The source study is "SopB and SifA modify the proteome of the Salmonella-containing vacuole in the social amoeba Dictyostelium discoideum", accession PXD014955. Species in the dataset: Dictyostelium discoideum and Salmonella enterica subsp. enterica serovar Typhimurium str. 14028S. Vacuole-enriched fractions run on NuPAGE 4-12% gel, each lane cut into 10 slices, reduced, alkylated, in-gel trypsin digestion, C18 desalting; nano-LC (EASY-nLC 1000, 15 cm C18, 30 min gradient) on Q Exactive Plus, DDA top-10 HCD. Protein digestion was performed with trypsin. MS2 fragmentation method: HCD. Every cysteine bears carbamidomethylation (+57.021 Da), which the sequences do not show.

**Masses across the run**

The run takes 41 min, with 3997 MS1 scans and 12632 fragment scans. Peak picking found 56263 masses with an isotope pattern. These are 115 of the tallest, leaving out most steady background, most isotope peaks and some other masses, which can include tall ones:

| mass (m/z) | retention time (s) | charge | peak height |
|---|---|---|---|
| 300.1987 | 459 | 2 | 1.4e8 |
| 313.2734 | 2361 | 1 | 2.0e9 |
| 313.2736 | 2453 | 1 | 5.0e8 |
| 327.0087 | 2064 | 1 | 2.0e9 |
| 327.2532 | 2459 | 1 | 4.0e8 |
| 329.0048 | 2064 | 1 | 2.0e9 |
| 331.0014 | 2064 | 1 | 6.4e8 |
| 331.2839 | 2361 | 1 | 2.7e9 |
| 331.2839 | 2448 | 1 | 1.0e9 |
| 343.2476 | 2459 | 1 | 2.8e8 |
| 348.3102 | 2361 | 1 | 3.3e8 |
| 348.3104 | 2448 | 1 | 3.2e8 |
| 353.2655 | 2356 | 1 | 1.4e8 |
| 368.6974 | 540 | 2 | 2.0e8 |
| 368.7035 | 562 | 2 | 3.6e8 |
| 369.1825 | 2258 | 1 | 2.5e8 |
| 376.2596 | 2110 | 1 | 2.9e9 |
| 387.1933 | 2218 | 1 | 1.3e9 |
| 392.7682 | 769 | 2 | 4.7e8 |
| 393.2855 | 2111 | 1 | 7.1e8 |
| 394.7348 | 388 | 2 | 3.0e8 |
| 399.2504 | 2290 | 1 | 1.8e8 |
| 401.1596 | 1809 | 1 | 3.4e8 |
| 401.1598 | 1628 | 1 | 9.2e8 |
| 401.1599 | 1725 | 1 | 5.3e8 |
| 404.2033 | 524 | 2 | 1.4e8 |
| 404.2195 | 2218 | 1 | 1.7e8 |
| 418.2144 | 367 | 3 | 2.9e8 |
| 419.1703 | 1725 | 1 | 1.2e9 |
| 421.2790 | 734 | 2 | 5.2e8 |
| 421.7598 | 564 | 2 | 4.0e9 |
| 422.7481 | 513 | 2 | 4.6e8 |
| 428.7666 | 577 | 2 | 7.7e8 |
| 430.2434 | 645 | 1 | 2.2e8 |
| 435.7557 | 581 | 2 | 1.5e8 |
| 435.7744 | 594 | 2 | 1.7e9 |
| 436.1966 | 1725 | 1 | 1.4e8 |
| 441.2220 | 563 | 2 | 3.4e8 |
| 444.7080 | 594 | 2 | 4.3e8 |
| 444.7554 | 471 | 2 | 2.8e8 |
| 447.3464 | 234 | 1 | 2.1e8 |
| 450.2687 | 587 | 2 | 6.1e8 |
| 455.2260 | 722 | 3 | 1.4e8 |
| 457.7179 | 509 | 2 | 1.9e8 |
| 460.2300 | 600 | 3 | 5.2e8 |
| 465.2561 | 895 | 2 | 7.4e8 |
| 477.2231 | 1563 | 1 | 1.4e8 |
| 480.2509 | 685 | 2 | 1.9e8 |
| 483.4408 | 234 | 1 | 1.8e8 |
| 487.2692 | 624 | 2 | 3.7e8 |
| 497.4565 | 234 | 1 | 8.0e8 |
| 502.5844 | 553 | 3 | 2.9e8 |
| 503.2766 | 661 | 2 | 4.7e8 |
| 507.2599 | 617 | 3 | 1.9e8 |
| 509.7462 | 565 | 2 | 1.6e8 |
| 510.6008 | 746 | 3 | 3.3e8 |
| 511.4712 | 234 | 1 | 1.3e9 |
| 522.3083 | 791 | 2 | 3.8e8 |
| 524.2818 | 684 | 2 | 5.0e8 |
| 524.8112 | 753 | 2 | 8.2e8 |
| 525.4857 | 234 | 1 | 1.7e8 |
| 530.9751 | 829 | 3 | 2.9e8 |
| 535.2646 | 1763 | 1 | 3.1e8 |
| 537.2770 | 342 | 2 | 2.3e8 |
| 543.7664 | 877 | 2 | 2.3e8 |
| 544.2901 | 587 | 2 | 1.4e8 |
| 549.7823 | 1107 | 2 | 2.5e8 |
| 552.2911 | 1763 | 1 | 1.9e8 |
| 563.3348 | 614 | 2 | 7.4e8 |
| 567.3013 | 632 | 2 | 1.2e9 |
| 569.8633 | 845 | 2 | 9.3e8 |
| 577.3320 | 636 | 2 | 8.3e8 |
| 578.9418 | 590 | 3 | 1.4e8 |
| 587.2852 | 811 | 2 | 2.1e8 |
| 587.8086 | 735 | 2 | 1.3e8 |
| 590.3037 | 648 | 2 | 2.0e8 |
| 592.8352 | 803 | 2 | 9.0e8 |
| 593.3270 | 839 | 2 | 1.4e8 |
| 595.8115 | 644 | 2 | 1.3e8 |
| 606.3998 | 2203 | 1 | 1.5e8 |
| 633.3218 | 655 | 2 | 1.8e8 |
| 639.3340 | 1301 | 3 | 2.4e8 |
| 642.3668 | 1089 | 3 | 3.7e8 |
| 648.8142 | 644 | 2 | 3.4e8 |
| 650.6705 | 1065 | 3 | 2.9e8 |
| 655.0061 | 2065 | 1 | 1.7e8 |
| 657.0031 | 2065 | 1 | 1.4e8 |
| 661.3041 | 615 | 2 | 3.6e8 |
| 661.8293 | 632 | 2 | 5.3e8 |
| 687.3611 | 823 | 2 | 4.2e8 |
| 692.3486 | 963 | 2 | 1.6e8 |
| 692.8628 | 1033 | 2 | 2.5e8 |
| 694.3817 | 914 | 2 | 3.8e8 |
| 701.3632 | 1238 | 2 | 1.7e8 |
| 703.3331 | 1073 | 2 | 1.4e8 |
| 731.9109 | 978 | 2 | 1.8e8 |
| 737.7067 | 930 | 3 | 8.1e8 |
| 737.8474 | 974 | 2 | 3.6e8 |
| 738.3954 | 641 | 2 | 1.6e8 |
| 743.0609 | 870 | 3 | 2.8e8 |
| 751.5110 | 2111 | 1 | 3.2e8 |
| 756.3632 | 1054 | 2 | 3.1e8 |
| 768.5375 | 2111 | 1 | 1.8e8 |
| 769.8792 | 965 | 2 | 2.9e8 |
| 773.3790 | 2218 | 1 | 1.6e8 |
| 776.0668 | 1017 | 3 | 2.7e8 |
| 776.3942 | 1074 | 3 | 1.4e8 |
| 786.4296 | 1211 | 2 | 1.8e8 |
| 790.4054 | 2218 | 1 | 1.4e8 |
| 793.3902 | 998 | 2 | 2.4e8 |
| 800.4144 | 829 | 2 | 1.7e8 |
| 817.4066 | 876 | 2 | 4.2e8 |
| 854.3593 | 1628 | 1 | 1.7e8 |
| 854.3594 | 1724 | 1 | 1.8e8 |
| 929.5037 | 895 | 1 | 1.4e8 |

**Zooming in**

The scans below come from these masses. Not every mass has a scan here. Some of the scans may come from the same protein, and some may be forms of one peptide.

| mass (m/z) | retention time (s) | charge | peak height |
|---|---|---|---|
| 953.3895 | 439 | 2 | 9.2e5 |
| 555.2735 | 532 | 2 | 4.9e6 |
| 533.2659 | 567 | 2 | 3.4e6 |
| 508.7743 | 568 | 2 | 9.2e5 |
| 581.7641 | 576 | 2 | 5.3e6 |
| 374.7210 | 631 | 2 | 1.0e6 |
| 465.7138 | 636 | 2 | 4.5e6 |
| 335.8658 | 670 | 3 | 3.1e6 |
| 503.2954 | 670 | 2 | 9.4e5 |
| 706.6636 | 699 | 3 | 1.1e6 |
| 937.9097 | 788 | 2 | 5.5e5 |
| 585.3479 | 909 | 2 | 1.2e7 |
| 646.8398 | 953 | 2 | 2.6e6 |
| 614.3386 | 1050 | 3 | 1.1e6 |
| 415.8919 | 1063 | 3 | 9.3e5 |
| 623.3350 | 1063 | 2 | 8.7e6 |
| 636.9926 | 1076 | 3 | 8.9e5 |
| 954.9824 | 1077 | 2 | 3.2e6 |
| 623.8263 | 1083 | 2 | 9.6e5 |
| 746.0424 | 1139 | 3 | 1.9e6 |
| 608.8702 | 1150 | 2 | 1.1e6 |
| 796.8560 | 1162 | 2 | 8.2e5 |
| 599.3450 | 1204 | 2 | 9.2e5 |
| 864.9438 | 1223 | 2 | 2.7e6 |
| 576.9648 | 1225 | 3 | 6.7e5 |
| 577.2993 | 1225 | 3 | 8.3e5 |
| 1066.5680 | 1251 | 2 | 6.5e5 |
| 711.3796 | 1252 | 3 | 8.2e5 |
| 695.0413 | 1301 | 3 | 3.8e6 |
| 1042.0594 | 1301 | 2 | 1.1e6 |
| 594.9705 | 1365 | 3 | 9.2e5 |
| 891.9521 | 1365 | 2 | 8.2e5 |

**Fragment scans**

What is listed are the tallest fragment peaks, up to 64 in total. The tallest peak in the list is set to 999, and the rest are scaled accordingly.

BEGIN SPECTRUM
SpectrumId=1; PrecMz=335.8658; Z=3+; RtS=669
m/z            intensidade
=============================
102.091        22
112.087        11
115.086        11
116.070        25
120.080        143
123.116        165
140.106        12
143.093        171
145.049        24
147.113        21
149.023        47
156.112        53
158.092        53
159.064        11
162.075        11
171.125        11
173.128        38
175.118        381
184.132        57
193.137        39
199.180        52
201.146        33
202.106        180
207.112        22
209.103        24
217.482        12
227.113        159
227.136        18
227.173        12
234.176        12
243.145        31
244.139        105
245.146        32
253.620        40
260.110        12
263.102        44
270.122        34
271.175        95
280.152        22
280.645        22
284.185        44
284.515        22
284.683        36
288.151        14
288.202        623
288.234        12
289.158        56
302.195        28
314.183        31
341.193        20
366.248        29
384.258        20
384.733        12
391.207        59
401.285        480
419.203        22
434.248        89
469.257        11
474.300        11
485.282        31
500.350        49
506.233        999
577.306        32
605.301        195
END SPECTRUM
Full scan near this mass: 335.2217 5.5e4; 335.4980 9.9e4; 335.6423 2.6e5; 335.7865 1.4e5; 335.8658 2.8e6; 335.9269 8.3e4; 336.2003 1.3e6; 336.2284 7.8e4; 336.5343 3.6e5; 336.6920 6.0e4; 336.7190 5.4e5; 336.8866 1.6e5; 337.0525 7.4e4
Rank 1: SRFDVLLR (99%)
From: Protein pirA (pirA, Q6UK63)
Peak assignments: 175.118: y1 +R, 288.202: y2 +L, 401.285: y3 +L, 201.146: y3 2+, 500.350: y4 +V, 244.139: b2 +SR, 391.207: b3 +F, 506.233: b4 +D, 253.620: b4 2+, 605.301: b5 +V, 158.092: y1-NH3, 271.175: y2-NH3, 384.258: y3-NH3, 227.113: b2-NH3, 577.306: a5, 199.180: int. LL-CO, 227.173: int. LL, 263.102: int. FD, 419.203: int. RFD, 112.087: imm R-NH3, 120.080: imm F

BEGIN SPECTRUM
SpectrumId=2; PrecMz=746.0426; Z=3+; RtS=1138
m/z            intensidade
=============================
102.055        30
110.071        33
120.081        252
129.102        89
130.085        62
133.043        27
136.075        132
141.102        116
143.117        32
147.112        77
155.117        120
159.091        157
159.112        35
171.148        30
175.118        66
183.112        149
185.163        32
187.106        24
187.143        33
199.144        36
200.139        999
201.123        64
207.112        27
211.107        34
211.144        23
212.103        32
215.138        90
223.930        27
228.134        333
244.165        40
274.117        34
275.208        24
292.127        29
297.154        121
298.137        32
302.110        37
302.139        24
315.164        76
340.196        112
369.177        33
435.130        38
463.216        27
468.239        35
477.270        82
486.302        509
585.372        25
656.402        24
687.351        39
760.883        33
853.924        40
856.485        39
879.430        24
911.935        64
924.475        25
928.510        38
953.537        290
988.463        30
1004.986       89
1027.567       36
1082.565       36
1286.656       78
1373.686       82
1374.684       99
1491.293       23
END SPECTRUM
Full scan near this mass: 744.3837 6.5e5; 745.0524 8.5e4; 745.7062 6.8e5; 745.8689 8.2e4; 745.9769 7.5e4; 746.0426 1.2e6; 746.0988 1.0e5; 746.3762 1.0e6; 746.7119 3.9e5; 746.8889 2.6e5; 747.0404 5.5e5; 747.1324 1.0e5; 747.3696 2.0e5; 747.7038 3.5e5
Rank 1: NISVDWFSGFEPAEAVPNKK picked at isotope +1 (99%)
From: Protein pirA (pirA, Q6UK63)
Peak assignments: 147.112: y1 +K, 275.208: y2 +K, 486.302: y4 +PN, 585.372: y5 +V, 656.402: y6 +A, 856.485: y8 +AE, 953.537: y9 +P, 477.270: y9 2+, 1082.565: y10 +E, 1286.656: y12 +GF, 1373.686: y13 +S, 687.351: y13 2+, 760.883: y14 2+ +F, 853.924: y15 2+ +W, 228.134: b2 +NI, 315.164: b3 +S, 129.102: y1-H2O, 130.085: y1-NH3, 211.107: b2-NH3, 297.154: b3-H2O, 298.137: b3-NH3, 988.463: b9-H2O, 200.139: a2, 159.112: int. SV-CO, 183.112: int. IS-H2O, 187.106: int. SV, 201.123: int. IS, 212.103: int. PN, 274.117: int. DW-CO, 292.127: int. FSG, 302.110: int. DW, 340.196: int. PNK, 369.177: int. PAEA, 468.239: int. PAEAV, 102.055: imm E, 120.081: imm F, 159.091: imm W, 1374.684: y13 13C

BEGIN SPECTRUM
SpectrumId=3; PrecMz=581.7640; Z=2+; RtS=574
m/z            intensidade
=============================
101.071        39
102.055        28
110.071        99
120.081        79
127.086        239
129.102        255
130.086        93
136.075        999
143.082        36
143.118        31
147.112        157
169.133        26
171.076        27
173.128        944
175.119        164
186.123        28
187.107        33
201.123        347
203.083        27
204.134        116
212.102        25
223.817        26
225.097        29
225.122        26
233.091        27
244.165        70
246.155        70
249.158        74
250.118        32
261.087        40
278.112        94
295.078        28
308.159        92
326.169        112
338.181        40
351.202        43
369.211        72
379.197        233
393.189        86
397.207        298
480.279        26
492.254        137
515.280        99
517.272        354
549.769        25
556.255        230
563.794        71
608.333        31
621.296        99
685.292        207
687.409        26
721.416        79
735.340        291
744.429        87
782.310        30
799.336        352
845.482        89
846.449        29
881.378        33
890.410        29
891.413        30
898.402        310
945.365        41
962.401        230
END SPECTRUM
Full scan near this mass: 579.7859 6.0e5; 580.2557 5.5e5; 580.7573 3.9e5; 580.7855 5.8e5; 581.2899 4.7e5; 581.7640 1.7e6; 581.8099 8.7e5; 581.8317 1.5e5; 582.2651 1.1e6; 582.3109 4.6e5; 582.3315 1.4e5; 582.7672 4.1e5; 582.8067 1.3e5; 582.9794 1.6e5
Rank 1: SLYNEYM[Oxidation]AR (99%)
From: Protein pirA (pirA, Q6UK63)
Peak assignments: 175.119: y1 +R, 246.155: y2 +A, 393.189: y3 +M[Oxidation], 556.255: y4 +Y, 685.292: y5 +E, 799.336: y6 +N, 962.401: y7 +Y, 201.123: b2 +SL, 492.254: y4-CH4SO, 621.296: y5-CH4SO, 735.340: y6-CH4SO, 782.310: y6-NH3, 898.402: y7-CH4SO, 945.365: y7-NH3, 173.128: a2, 250.118: int. YN-CO, 278.112: int. YN, 102.055: imm E, 136.075: imm Y

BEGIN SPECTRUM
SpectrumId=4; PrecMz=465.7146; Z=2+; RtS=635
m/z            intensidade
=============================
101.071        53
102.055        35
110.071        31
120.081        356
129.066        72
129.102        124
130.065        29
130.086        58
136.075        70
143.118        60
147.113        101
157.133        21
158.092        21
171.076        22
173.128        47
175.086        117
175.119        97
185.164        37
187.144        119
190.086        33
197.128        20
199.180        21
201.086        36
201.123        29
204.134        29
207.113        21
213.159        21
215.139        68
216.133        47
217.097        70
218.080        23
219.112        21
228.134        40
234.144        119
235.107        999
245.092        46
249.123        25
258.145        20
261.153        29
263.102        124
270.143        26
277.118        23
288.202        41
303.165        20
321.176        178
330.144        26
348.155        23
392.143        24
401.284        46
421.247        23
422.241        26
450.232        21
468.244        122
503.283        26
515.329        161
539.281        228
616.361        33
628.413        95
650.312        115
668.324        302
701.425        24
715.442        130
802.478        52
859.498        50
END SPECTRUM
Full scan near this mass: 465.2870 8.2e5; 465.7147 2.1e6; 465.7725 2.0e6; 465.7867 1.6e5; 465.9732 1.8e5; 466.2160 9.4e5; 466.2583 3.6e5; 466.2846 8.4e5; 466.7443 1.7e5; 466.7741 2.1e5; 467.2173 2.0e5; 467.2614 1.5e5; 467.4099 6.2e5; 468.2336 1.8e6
Rank 1: DFEAFSSK (99%)
From: Protein pirA (pirA, Q6UK63)
Peak assignments: 147.113: y1 +K, 234.144: y2 +S, 321.176: y3 +S, 468.244: y4 +F, 539.281: y5 +A, 270.143: y5 2+, 668.324: y6 +E, 263.102: b2 +DF, 392.143: b3 +E, 129.102: y1-H2O, 130.086: y1-NH3, 216.133: y2-H2O, 303.165: y3-H2O, 450.232: y4-H2O, 650.312: y6-H2O, 245.092: b2-H2O, 235.107: a2, 201.086: int. EA, 219.112: int. AF, 249.123: int. FE-CO, 277.118: int. FE, 330.144: int. FEA-H2O, 348.155: int. FEA, 102.055: imm E, 120.081: imm F

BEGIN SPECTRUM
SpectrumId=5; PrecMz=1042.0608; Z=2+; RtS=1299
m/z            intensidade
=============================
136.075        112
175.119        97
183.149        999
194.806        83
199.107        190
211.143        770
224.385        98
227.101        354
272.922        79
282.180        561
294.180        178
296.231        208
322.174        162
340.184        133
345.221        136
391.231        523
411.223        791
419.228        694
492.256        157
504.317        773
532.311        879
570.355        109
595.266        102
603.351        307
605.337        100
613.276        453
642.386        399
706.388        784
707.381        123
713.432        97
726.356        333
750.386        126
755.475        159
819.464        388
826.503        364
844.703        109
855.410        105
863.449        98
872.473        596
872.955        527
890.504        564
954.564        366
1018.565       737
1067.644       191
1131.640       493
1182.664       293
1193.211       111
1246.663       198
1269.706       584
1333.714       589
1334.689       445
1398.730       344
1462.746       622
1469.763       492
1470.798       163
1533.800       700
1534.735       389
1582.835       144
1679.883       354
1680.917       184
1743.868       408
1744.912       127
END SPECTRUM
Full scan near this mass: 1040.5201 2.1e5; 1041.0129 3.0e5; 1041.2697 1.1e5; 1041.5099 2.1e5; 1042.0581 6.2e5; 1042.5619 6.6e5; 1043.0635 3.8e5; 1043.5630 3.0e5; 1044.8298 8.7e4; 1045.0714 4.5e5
Rank 1: EPLPLAESDIQAITLM[Oxidation]GLR (99%)
From: Protein pirA (pirA, Q6UK63)
Peak assignments: 175.119: y1 +R, 345.221: y3 +GL, 492.256: y4 +M[Oxidation], 605.337: y5 +L, 706.388: y6 +T, 819.464: y7 +I, 890.504: y8 +A, 1018.565: y9 +Q, 1131.640: y10 +I, 1246.663: y11 +D, 1333.714: y12 +S, 1462.746: y13 +E, 1533.800: y14 +A, 872.473: y16 2+ +PL, 227.101: b2 +EP, 340.184: b3 +L, 750.386: b7, 642.386: y6-CH4SO, 755.475: y7-CH4SO, 826.503: y8-CH4SO, 954.564: y9-CH4SO, 1067.644: y10-CH4SO, 1269.706: y12-CH4SO, 863.449: y16-H2O 2+, 322.174: b3-H2O, 419.228: b4-H2O, 532.311: b5-H2O, 603.351: b6-H2O, 199.107: a2, 183.149: int. PL-CO, 211.143: int. PL, 282.180: int. PLA, 411.223: int. PLAE, 613.276: int. PLAESD

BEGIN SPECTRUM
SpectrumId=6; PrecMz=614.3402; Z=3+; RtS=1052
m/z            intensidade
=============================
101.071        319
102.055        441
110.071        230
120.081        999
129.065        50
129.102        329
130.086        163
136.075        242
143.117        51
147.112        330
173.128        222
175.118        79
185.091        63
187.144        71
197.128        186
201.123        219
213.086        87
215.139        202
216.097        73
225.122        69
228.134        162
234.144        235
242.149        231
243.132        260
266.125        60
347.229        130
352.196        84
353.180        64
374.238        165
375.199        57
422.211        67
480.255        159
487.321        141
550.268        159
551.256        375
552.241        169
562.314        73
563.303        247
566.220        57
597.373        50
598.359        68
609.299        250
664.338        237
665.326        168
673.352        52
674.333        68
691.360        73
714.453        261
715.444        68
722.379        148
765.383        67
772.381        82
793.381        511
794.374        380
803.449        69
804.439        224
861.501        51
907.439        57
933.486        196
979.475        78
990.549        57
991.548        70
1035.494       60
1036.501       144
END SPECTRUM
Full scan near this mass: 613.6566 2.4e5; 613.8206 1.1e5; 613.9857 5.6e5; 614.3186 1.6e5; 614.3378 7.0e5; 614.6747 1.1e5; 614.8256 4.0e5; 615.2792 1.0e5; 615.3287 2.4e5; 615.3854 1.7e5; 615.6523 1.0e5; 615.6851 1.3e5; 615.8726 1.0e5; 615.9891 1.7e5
Rank 1: TIHQELQEFVQINLK picked at isotope +1 (99%)
From: Protein pirA (pirA, Q6UK63)
Peak assignments: 147.112: y1 +K, 374.238: y3 +NL, 487.321: y4 +I, 714.453: y6 +VQ, 990.549: y8 +EF, 215.139: b2 +TI, 352.196: b3 +H, 480.255: b4 +Q, 609.299: b5 +E, 722.379: b6 +L, 979.475: b8 +QE, 129.102: y1-H2O, 130.086: y1-NH3, 598.359: y5-NH3, 804.439: y13-H2O 2+, 197.128: b2-H2O, 353.180: b6-NH3 2+, 187.144: a2, 375.199: int. FVQ, 101.071: imm Q, 102.055: imm E, 110.071: imm H, 120.081: imm F, 991.548: y8 13C

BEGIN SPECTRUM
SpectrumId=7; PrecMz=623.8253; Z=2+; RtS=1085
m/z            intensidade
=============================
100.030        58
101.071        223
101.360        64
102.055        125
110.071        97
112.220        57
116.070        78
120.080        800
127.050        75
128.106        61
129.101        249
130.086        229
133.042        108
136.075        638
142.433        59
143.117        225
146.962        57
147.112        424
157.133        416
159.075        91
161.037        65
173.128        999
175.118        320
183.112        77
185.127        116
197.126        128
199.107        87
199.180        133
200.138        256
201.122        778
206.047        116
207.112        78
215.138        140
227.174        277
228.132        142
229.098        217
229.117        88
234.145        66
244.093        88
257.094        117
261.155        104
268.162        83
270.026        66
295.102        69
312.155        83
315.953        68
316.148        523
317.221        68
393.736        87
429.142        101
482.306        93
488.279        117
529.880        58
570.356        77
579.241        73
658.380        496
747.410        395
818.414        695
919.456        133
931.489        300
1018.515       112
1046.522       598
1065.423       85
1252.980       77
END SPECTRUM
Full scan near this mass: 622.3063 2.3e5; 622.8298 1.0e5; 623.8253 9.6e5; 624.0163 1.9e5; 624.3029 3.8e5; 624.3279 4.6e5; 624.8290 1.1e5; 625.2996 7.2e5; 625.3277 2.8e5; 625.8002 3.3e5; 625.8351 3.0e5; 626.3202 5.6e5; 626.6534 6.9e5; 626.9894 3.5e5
Rank 1: SIDLCGLLAQ[Deamidated]R (95%)
From: Protein pirA (pirA, Q6UK63)
Peak assignments: 175.118: y1 +R, 488.279: y4 +LAQ[Deamidated], 658.380: y6 +GL, 818.414: y7 +C, 931.489: y8 +L, 1046.522: y9 +D, 201.122: b2 +SI, 316.148: b3 +D, 183.112: b2-H2O, 173.128: a2, 133.042: imm C(cam)

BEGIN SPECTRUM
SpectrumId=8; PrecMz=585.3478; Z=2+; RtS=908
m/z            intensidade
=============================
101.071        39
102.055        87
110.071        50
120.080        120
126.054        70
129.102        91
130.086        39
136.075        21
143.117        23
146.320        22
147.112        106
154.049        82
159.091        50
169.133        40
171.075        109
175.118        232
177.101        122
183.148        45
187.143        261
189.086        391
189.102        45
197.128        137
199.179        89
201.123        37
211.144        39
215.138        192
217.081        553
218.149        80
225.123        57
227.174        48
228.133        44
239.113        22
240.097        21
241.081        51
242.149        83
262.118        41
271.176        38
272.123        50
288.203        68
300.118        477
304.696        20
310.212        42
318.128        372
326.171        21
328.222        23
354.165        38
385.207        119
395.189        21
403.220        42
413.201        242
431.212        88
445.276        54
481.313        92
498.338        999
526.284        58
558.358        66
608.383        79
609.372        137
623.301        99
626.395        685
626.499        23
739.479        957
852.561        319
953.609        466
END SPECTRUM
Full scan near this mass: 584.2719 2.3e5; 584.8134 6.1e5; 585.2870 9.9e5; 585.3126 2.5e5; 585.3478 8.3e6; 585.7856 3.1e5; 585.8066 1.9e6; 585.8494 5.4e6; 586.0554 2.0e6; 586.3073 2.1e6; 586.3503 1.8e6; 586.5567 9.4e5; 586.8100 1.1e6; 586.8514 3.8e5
Rank 1: SETLLQPILR (99%)
From: Protein pirA (pirA, Q6UK63)
Peak assignments: 175.118: y1 +R, 288.203: y2 +L, 498.338: y4 +PI, 626.395: y5 +Q, 739.479: y6 +L, 852.561: y7 +L, 953.609: y8 +T, 217.081: b2 +SE, 318.128: b3 +T, 431.212: b4 +L, 271.176: y2-NH3, 481.313: y4-NH3, 609.372: y5-NH3, 300.118: b3-H2O, 413.201: b4-H2O, 526.284: b5-H2O, 189.086: a2, 183.148: int. PI-CO, 187.143: int. TL-CO, 197.128: int. TL-H2O, 199.179: int. LL-CO, 211.144: int. PI, 215.138: int. TL, 227.174: int. LL, 242.149: int. LQ, 310.212: int. TLL-H2O, 328.222: int. TLL, 101.071: imm Q, 102.055: imm E

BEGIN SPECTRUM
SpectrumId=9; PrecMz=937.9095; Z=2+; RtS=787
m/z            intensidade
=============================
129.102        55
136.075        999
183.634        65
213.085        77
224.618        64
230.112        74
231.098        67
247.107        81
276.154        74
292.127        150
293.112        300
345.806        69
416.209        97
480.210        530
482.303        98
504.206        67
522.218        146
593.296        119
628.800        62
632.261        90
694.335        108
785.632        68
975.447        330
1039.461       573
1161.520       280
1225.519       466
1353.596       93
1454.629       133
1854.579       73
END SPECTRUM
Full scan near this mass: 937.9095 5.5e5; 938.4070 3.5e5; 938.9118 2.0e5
Rank 1: GAYETQWSEETIGM[Oxidation]EK (99%)
From: Protein pirA (pirA, Q6UK63)
Peak assignments: 276.154: y2 +EK, 480.210: y4 +GM[Oxidation], 593.296: y5 +I, 694.335: y6 +T, 1039.461: y9 +SEE, 1225.519: y10 +W, 1353.596: y11 +Q, 1454.629: y12 +T, 292.127: b3 +GAY, 522.218: b5 +ET, 129.102: y1-H2O, 416.209: y4-CH4SO, 504.206: b5-H2O, 632.261: b6-H2O, 213.085: int. ET-H2O, 230.112: int. TQ, 231.098: int. ET, 293.112: int. YE, 136.075: imm Y

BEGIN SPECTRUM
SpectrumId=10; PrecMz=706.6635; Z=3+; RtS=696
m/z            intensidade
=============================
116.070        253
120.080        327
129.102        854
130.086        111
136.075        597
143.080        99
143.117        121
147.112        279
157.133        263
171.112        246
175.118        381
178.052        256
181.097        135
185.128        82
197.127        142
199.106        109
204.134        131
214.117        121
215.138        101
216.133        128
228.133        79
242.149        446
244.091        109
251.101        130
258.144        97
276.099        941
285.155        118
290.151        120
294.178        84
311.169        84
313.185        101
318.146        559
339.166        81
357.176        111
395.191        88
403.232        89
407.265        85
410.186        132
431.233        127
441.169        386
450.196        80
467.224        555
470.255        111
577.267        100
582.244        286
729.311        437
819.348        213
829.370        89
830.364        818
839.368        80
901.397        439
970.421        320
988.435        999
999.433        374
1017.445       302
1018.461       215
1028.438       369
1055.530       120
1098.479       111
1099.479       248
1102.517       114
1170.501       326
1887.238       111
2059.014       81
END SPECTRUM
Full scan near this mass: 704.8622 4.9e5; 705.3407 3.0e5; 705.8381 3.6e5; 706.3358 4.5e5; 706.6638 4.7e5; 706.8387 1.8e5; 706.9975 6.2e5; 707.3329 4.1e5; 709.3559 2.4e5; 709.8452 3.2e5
Rank 1: YSKPNNDPTISATFDYER (99%)
From: Protein pirA (pirA, Q6UK63)
Peak assignments: 175.118: y1 +R, 467.224: y3 +YE, 582.244: y4 +D, 729.311: y5 +F, 830.364: y6 +T, 901.397: y7 +A, 988.435: y8 +S, 251.101: b2 +YS, 819.348: b7, 410.186: b7 2+, 1017.445: b9 +PT, 450.196: y3-NH3, 970.421: y8-H2O, 181.097: b3-H2O 2+, 313.185: int. SKP, 441.169: int. PNND, 470.255: int. PTISA, 120.080: imm F, 136.075: imm Y

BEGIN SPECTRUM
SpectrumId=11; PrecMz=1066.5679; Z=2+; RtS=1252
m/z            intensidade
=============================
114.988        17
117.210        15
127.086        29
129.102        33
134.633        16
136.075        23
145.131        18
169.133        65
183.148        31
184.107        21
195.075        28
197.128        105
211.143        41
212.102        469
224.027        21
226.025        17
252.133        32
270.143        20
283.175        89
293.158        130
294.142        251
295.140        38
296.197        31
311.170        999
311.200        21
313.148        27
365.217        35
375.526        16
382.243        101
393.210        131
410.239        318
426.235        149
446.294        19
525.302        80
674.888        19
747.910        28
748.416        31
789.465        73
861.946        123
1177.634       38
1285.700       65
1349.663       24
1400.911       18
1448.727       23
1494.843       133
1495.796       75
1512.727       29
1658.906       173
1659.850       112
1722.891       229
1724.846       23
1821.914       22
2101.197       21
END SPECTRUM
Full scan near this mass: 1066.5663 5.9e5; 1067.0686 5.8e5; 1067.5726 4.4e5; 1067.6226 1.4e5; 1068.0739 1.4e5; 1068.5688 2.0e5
Rank 1: NPVVPLYGDM[Oxidation]QITLESLVK (90%)
From: Protein pirA (pirA, Q6UK63)
Peak assignments: 446.294: y4, 789.465: y7 +TLE, 1177.634: y10 +M[Oxidation]QI, 1722.891: y15, 861.946: y15 2+, 212.102: b2 +NP, 311.170: b3 +V, 410.239: b4 +V, 129.102: y1-H2O, 1285.700: y12-CH4SO, 195.075: b2-NH3, 293.158: b3-H2O, 294.142: b3-NH3, 393.210: b4-NH3, 184.107: a2, 283.175: a3, 382.243: a4, 169.133: int. PV-CO, 183.148: int. PL-CO, 197.128: int. PV, 211.143: int. PL, 296.197: int. PVV, 136.075: imm Y

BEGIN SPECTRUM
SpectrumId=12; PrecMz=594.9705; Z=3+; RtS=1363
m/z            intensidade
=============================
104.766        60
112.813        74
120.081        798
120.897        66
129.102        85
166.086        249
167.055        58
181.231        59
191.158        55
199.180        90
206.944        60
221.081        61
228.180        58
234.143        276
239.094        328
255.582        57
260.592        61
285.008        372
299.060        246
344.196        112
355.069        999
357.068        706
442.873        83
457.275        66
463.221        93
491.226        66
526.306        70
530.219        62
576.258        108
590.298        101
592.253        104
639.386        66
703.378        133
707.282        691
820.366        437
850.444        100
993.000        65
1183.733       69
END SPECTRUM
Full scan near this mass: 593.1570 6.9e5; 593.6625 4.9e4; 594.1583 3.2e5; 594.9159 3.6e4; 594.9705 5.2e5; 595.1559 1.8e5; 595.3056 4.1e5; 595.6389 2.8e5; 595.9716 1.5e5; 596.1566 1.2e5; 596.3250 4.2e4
Rank 1: VM[Oxidation]PFVLFLIDENDSK (99%)
From: Protein pirA (pirA, Q6UK63)
Peak assignments: 234.143: y2 +SK, 463.221: y4 +ND, 592.253: y5 +E, 707.282: y6 +D, 820.366: y7 +I, 491.226: b4, 590.298: b5 +V, 703.378: b6 +L, 850.444: b7 +F, 129.102: y1-H2O, 166.086: y3-H2O 2+, 639.386: b6-CH4SO, 344.196: int. PFV, 457.275: int. PFVL, 120.081: imm F

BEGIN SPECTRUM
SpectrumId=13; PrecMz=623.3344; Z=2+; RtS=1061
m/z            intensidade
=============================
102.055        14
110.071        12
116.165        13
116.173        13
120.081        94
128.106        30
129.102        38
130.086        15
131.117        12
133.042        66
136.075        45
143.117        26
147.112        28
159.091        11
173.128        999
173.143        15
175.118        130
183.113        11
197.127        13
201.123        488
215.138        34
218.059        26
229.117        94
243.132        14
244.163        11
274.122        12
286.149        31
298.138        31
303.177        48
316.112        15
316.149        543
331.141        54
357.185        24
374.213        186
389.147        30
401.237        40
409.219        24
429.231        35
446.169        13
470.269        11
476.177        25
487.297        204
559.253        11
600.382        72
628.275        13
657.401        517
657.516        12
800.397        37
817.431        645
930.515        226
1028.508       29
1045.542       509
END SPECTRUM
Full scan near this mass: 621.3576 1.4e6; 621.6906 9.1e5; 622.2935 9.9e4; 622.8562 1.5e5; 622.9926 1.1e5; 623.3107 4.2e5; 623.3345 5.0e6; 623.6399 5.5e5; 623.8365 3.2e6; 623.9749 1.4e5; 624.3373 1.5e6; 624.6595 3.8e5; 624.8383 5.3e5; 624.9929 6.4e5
Compared with scan 7, this peptide measures about 0.98 Da lighter. Shared peaks include scan 7's b2, b3 and y1. Shifted by that mass: scan 7's y4 to 487.297, y6 to 657.401, y7 to 817.431, y8 to 930.515, y9 to 1045.542.
Rank 1: SIDLCGLLAQR (99%)
From: Protein pirA (pirA, Q6UK63)
Peak assignments: 175.118: y1 +R, 303.177: y2 +Q, 374.213: y3 +A, 487.297: y4 +L, 600.382: y5 +L, 657.401: y6 +G, 817.431: y7 +C, 409.219: y7 2+, 930.515: y8 +L, 1045.542: y9 +D, 201.123: b2 +SI, 316.149: b3 +D, 429.231: b4 +L, 286.149: y2-NH3, 357.185: y3-NH3, 470.269: y4-NH3, 1028.508: y9-NH3, 183.113: b2-H2O, 298.138: b3-H2O, 628.275: b6-H2O, 173.128: a2, 401.237: a4, 218.059: int. CG, 229.117: int. ID, 274.122: int. LC, 331.141: int. LCG, 389.147: int. DLC, 446.169: int. DLCG, 133.042: imm C(cam)

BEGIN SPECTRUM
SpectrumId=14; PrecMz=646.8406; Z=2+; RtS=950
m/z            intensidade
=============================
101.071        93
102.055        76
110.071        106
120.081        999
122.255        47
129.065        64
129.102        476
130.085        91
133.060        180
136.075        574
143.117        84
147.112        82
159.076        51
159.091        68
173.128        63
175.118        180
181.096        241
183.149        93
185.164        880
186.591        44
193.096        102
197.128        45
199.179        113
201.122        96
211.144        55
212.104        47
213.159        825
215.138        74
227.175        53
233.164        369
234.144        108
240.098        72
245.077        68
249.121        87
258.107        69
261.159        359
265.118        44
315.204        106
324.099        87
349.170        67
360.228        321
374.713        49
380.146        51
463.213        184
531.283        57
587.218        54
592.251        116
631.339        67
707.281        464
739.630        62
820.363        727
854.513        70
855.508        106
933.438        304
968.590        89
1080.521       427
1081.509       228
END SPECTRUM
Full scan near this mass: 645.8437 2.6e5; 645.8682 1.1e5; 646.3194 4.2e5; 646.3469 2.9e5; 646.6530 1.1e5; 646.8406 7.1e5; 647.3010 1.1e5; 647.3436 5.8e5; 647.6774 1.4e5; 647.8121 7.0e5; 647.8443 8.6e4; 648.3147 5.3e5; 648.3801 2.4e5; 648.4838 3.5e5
Against scan 12, the neutral mass is about 490.22 Da lighter. The peaks in common include scan 12's y2, y4, y5, y6 and y7. Moved by the same mass: scan 12's b6 to 213.159 (b2 here), b7 to 360.228 (b3 here).
Rank 1: VLFLIDENDSK (99%)
From: Protein pirA (pirA, Q6UK63)
Peak assignments: 147.112: y1 +K, 234.144: y2 +S, 349.170: y3 +D, 463.213: y4 +N, 592.251: y5 +E, 707.281: y6 +D, 820.363: y7 +I, 1080.521: y9 +FL, 213.159: b2 +VL, 360.228: b3 +F, 129.102: y1-H2O, 130.085: y1-NH3, 185.164: a2, 199.179: int. LI-CO, 227.175: int. LI, 233.164: int. LF-CO, 245.077: int. DE, 261.159: int. LF, 102.055: imm E, 120.081: imm F

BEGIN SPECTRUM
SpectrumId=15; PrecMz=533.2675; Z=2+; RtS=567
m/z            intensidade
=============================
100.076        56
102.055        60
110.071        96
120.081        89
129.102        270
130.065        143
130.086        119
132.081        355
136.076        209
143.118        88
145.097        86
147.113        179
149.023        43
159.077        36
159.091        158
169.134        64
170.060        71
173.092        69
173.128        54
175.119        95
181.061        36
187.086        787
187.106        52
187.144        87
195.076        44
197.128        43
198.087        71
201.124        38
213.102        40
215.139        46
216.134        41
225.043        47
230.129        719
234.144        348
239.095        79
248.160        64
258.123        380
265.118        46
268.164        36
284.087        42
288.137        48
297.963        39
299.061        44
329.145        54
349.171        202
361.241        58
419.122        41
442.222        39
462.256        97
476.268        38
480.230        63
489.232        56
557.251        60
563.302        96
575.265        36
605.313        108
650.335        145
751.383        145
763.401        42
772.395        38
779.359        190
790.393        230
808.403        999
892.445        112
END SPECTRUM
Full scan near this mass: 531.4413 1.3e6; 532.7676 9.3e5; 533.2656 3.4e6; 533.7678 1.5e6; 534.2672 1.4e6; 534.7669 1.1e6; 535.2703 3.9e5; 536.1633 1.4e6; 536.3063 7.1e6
Rank 1: AWGTSTLDSK (90%)
From: Protein pirA (pirA, Q6UK63)
Peak assignments: 147.113: y1 +K, 234.144: y2 +S, 349.171: y3 +D, 462.256: y4 +L, 563.302: y5 +T, 650.335: y6 +S, 751.383: y7 +T, 808.403: y8 +G, 258.123: b2 +AW, 129.102: y1-H2O, 130.086: y1-NH3, 216.134: y2-H2O, 790.393: y8-H2O, 489.232: y9-NH3 2+, 230.129: a2, 159.077: int. GT, 187.144: int. TL-CO, 197.128: int. TL-H2O, 215.139: int. TL, 159.091: imm W

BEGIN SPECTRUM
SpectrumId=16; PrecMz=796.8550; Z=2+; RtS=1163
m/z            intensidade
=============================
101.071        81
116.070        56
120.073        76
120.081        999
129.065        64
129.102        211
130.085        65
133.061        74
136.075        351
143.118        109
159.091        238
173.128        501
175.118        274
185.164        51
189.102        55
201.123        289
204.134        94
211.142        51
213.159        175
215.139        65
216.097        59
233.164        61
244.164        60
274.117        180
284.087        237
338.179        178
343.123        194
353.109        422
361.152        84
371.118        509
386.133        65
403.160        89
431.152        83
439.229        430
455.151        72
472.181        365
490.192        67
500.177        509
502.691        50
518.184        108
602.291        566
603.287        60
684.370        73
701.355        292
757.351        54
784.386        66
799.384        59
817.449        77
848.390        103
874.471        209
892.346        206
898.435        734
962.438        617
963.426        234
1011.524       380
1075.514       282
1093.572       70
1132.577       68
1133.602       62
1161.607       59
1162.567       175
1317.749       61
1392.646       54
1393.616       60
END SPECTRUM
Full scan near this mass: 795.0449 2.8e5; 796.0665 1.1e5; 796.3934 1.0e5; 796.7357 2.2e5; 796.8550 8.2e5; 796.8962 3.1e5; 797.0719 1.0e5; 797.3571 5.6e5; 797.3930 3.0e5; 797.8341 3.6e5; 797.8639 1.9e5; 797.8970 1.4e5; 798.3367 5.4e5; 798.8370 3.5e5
Rank 1: [Gln->pyro-Glu]-QGDSFINM[Oxidation]VYTYR (99%)
From: Protein pirA (pirA, Q6UK63)
Peak assignments: 175.118: y1 +R, 338.179: y2 +Y, 439.229: y3 +T, 602.291: y4 +Y, 701.355: y5 +V, 848.390: y6 +M[Oxidation], 962.438: y7 +N, 1075.514: y8 +I, 284.087: b3 +[Gln->pyro-Glu]-QGD, 371.118: b4 +S, 518.184: b5 +F, 892.346: b8 +INM[Oxidation], 898.435: y7-CH4SO, 1011.524: y8-CH4SO, 603.287: y9-NH3 2+, 353.109: b4-H2O, 500.177: b5-H2O, 343.123: a4, 490.192: a5, 361.152: int. NM[Oxidation]V, 101.071: imm Q, 120.081: imm F, 136.075: imm Y

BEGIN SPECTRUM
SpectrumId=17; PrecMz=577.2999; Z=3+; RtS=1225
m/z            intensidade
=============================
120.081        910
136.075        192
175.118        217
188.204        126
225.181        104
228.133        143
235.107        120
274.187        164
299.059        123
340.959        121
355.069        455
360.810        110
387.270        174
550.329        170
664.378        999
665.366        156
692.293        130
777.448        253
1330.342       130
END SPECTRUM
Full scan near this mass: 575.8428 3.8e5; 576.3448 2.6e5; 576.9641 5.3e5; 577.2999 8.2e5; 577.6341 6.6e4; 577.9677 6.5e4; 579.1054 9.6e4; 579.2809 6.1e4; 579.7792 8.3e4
Rank 1: ETISASESFINYLVR picked at isotope +1 (90%)
From: Protein pirA (pirA, Q6UK63)
Peak assignments: 175.118: y1 +R, 274.187: y2 +V, 387.270: y3 +L, 550.329: y4 +Y, 664.378: y5 +N, 777.448: y6 +I, 228.133: int. IN, 235.107: int. SF, 120.081: imm F, 136.075: imm Y

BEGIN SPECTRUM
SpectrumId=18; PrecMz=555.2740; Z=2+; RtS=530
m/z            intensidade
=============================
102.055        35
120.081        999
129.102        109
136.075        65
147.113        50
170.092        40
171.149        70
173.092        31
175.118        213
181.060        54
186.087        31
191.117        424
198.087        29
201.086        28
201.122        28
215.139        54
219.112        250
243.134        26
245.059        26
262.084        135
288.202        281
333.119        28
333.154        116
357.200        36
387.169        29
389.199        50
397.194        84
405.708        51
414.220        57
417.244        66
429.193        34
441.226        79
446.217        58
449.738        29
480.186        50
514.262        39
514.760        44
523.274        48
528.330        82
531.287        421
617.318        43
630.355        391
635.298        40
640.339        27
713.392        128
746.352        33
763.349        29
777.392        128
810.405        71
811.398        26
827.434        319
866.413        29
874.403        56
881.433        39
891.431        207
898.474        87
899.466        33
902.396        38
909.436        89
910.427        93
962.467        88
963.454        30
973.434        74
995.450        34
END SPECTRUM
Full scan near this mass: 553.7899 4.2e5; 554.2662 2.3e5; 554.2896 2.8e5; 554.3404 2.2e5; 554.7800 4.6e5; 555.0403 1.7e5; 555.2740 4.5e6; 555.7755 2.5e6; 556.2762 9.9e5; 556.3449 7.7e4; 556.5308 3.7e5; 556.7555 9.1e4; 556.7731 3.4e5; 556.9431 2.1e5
Rank 1: FANM[Oxidation]VNEIR (99%)
From: Protein pirA (pirA, Q6UK63)
Peak assignments: 175.118: y1 +R, 288.202: y2 +I, 417.244: y3 +E, 531.287: y4 +N, 630.355: y5 +V, 777.392: y6 +M[Oxidation], 389.199: y6 2+, 891.431: y7 +N, 446.217: y7 2+, 962.467: y8 +A, 219.112: b2 +FA, 333.154: b3 +N, 480.186: b4 +M[Oxidation], 514.262: y4-NH3, 713.392: y6-CH4SO, 357.200: y6-CH4SO 2+, 827.434: y7-CH4SO, 874.403: y7-NH3, 414.220: y7-CH4SO 2+, 898.474: y8-CH4SO, 191.117: a2, 523.274: precursor-CH4SO 2+, 186.087: int. AN, 215.139: int. EI-CO, 243.134: int. EI, 262.084: int. NM[Oxidation], 333.119: int. ANM[Oxidation], 102.055: imm E, 120.081: imm F

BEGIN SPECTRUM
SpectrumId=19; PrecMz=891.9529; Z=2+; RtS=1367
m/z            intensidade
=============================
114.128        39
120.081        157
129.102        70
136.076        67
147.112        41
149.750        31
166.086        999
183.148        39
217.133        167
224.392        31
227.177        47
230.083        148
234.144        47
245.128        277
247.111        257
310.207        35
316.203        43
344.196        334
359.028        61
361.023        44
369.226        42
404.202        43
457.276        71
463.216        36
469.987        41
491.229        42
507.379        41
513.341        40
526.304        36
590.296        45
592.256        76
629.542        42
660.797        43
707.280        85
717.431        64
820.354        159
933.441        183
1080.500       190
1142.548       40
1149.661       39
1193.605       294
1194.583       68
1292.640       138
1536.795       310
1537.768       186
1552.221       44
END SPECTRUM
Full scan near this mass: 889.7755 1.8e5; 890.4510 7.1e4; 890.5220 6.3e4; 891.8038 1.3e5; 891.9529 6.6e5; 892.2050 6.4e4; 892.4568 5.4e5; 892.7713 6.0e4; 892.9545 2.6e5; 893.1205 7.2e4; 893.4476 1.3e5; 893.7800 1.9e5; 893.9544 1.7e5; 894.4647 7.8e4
The same neutral mass as scan 12, in a different charge state and at about the same time. Recurring here: that scan's b4, b5, y2, y4, y5, y6 and y7.
Rank 1: VM[Oxidation]PFVLFLIDENDSK (99%)
From: Protein pirA (pirA, Q6UK63)
Peak assignments: 147.112: y1 +K, 234.144: y2 +S, 463.216: y4 +ND, 592.256: y5 +E, 707.280: y6 +D, 820.354: y7 +I, 933.441: y8 +L, 1080.500: y9 +F, 1193.605: y10 +L, 1536.795: y13 +PFV, 247.111: b2 +VM[Oxidation], 491.229: b4 +PF, 590.296: b5 +V, 129.102: y1-H2O, 526.304: b5-CH4SO, 344.196: int. PFV, 457.276: int. PFVL, 717.431: int. PFVLFL, 120.081: imm F

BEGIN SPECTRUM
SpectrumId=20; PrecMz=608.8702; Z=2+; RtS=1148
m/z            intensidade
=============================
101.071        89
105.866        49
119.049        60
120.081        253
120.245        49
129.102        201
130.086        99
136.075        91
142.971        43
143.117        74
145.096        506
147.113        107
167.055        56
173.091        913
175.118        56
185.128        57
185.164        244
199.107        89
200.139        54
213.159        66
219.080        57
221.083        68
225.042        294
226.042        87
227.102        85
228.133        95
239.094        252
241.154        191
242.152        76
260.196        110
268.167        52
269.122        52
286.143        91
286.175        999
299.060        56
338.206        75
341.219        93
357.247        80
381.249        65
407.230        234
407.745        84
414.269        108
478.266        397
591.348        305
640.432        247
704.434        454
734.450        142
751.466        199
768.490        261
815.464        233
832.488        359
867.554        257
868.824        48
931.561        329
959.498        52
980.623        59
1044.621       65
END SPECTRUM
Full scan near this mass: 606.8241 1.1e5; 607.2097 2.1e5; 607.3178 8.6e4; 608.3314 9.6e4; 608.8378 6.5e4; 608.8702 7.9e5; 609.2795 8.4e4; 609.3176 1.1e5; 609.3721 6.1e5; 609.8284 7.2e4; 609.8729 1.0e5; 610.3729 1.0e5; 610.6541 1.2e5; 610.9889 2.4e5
Rank 1: TALVQLIAM[Oxidation]IK (99%)
From: Protein pirA (pirA, Q6UK63)
Peak assignments: 147.113: y1 +K, 260.196: y2 +I, 407.230: y3 +M[Oxidation], 478.266: y4 +A, 591.348: y5 +I, 704.434: y6 +L, 832.488: y7 +Q, 931.561: y8 +V, 173.091: b2 +TA, 286.175: b3 +L, 129.102: y1-H2O, 130.086: y1-NH3, 414.269: y4-CH4SO, 640.432: y6-CH4SO, 768.490: y7-CH4SO, 815.464: y7-NH3, 268.167: b3-H2O, 145.096: a2, 185.128: int. AL, 185.164: int. LV-CO, 200.139: int. VQ-CO, 213.159: int. LV, 219.080: int. AM[Oxidation], 228.133: int. VQ, 341.219: int. LVQ, 101.071: imm Q

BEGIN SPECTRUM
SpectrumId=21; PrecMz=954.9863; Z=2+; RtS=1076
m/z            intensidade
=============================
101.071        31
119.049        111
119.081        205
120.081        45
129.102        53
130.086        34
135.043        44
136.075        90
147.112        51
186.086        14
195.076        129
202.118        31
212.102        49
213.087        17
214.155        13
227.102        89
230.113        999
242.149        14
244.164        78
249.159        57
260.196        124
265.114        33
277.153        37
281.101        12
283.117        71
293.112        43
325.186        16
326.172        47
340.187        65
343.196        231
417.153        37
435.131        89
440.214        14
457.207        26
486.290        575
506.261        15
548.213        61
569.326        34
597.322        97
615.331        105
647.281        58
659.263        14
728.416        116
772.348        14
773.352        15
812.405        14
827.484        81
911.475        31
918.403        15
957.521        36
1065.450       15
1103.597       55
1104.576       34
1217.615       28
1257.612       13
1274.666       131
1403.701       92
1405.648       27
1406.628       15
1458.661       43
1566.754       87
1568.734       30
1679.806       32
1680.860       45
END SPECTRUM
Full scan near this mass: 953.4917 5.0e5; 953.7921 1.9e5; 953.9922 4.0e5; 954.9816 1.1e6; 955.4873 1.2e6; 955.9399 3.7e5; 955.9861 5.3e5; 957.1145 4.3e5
Rank 1: TQIYEGNFEVLEPEIK (99%)
From: Protein pirA (pirA, Q6UK63)
Peak assignments: 147.112: y1 +K, 260.196: y2 +I, 486.290: y4 +PE, 615.331: y5 +E, 728.416: y6 +L, 827.484: y7 +V, 1103.597: y9 +FE, 1274.666: y11 +GN, 1403.701: y12 +E, 1566.754: y13 +Y, 230.113: b2 +TQ, 343.196: b3 +I, 506.261: b4 +Y, 129.102: y1-H2O, 130.086: y1-NH3, 597.322: y5-H2O, 212.102: b2-H2O, 213.087: b2-NH3, 325.186: b3-H2O, 326.172: b3-NH3, 1065.450: b9-NH3, 1405.648: b12-H2O, 202.118: a2, 214.155: int. QI-CO, 227.102: int. EP, 242.149: int. QI, 249.159: int. IY-CO, 277.153: int. IY, 293.112: int. YE, 340.187: int. LEP, 101.071: imm Q, 120.081: imm F, 136.075: imm Y

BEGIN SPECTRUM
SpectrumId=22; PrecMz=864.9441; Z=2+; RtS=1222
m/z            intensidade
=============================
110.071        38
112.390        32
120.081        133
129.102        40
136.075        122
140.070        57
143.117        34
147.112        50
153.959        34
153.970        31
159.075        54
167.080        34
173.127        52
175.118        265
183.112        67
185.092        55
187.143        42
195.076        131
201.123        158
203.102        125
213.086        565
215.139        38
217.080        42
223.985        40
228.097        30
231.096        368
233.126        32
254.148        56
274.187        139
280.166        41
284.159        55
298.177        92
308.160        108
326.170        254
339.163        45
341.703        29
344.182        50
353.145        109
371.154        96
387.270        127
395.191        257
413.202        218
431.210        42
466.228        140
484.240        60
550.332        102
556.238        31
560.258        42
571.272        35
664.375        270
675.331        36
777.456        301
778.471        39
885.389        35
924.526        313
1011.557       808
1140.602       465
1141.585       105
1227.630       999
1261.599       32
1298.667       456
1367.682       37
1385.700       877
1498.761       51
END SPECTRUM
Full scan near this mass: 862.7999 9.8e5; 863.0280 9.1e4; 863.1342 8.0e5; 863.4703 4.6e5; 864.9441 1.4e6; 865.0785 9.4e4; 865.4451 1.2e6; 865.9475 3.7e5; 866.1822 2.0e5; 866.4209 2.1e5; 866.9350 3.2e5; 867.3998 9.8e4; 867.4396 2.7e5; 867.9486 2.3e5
Rank 1: ETISASESFINYLVR (99%)
From: Protein pirA (pirA, Q6UK63)
Peak assignments: 175.118: y1 +R, 274.187: y2 +V, 387.270: y3 +L, 550.332: y4 +Y, 664.375: y5 +N, 777.456: y6 +I, 924.526: y7 +F, 1011.557: y8 +S, 1140.602: y9 +E, 1227.630: y10 +S, 1298.667: y11 +A, 1385.700: y12 +S, 231.096: b2 +ET, 344.182: b3 +I, 431.210: b4 +S, 1367.682: y12-H2O, 213.086: b2-H2O, 326.170: b3-H2O, 413.202: b4-H2O, 484.240: b5-H2O, 571.272: b6-H2O, 203.102: a2, 159.075: int. SA, 173.127: int. IS-CO, 183.112: int. IS-H2O, 187.143: int. TI-CO, 201.123: int. IS, 215.139: int. TI, 217.080: int. SE, 120.081: imm F, 136.075: imm Y

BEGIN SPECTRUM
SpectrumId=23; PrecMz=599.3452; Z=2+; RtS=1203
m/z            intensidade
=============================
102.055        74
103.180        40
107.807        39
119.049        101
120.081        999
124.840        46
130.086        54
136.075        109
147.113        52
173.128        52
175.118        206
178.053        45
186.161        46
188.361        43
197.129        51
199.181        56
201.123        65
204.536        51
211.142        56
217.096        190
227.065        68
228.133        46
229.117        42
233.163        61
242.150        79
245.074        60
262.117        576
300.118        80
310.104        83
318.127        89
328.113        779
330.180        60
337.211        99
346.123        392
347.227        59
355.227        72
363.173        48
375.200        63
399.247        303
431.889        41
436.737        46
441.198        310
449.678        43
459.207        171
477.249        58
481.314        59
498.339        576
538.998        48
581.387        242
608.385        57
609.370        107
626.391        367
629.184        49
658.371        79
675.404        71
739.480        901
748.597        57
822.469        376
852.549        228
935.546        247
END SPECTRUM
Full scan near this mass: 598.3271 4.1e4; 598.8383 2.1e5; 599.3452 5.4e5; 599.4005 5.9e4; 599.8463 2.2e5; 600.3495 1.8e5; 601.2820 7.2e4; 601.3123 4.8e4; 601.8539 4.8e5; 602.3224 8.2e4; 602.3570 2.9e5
Compared with scan 8, the neutral mass is about 27.99 Da heavier. Shared peaks include that scan's y1, y4, y5 and y6. Shifted by that mass: scan 8's b2 to 245.074, b3 to 346.123, b4 to 459.207.
Rank 1: [Formyl]-SETLLQPILR (85%)
From: Protein pirA (pirA, Q6UK63)
Peak assignments: 175.118: y1 +R, 498.339: y4 +PIL, 626.391: y5 +Q, 739.480: y6 +L, 245.074: b2 +[Formyl]-SE, 346.123: b3 +T, 459.207: b4 +L, 481.314: y4-NH3, 609.370: y5-NH3, 227.065: b2-H2O, 328.113: b3-H2O, 441.198: b4-H2O, 318.127: a3, 211.142: int. PI, 242.150: int. LQ, 102.055: imm E

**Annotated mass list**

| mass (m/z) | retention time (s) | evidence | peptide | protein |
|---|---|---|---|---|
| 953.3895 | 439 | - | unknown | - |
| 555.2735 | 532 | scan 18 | FANM[Oxidation]VNEIR | pirA |
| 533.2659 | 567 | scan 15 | AWGTSTLDSK | pirA |
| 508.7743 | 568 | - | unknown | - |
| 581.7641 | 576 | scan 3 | SLYNEYM[Oxidation]AR | pirA |
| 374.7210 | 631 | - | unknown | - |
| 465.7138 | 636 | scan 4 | DFEAFSSK | pirA |
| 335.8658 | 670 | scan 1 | SRFDVLLR | pirA |
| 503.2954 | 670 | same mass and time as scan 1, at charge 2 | SRFDVLLR | pirA |
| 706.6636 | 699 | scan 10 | YSKPNNDPTISATFDYER | pirA |
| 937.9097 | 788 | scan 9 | GAYETQWSEETIGM[Oxidation]EK | pirA |
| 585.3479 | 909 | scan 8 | SETLLQPILR | pirA |
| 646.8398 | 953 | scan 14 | VLFLIDENDSK | pirA |
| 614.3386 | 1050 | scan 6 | TIHQELQEFVQINLK picked at isotope +1 | pirA |
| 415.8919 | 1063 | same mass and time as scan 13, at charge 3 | SIDLCGLLAQR | pirA |
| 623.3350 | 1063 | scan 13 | SIDLCGLLAQR | pirA |
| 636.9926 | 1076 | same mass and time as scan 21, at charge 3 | TQIYEGNFEVLEPEIK | pirA |
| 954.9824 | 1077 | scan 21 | TQIYEGNFEVLEPEIK | pirA |
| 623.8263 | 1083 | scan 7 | SIDLCGLLAQ[Deamidated]R | pirA |
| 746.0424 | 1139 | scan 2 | NISVDWFSGFEPAEAVPNKK picked at isotope +1 | pirA |
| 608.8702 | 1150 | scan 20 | TALVQLIAM[Oxidation]IK | pirA |
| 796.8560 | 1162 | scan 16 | [Gln->pyro-Glu]-QGDSFINM[Oxidation]VYTYR | pirA |
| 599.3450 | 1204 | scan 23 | [Formyl]-SETLLQPILR | pirA |
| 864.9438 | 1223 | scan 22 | ETISASESFINYLVR | pirA |
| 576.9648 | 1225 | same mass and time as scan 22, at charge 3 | ETISASESFINYLVR | pirA |
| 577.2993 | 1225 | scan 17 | ETISASESFINYLVR picked at isotope +1 | pirA |
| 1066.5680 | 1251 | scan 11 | NPVVPLYGDM[Oxidation]QITLESLVK | pirA |
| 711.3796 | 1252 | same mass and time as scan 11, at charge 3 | NPVVPLYGDM[Oxidation]QITLESLVK | pirA |
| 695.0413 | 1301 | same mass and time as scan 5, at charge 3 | EPLPLAESDIQAITLM[Oxidation]GLR | pirA |
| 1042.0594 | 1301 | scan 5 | EPLPLAESDIQAITLM[Oxidation]GLR | pirA |
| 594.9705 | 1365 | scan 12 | VM[Oxidation]PFVLFLIDENDSK | pirA |
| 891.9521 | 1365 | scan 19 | VM[Oxidation]PFVLFLIDENDSK | pirA |

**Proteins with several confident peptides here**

- Scans 1, 2, 3, 4, 5, 6, 7, 8, 9, 10, 11, 12, 13, 14, 15, 16, 17, 18, 19, 20, 21, 22 and 23: 19 peptides of Protein pirA (pirA, Q6UK63). These scans cover residues 54-69, 76-88, 106-121, 153-167, 272-286, 307-325, 334-343, 359-376, 385-403, 420-437, 449-459, 468-477, 479-493, 519-538, 584-591, 736-743 and 753-763 of its 1336 residues.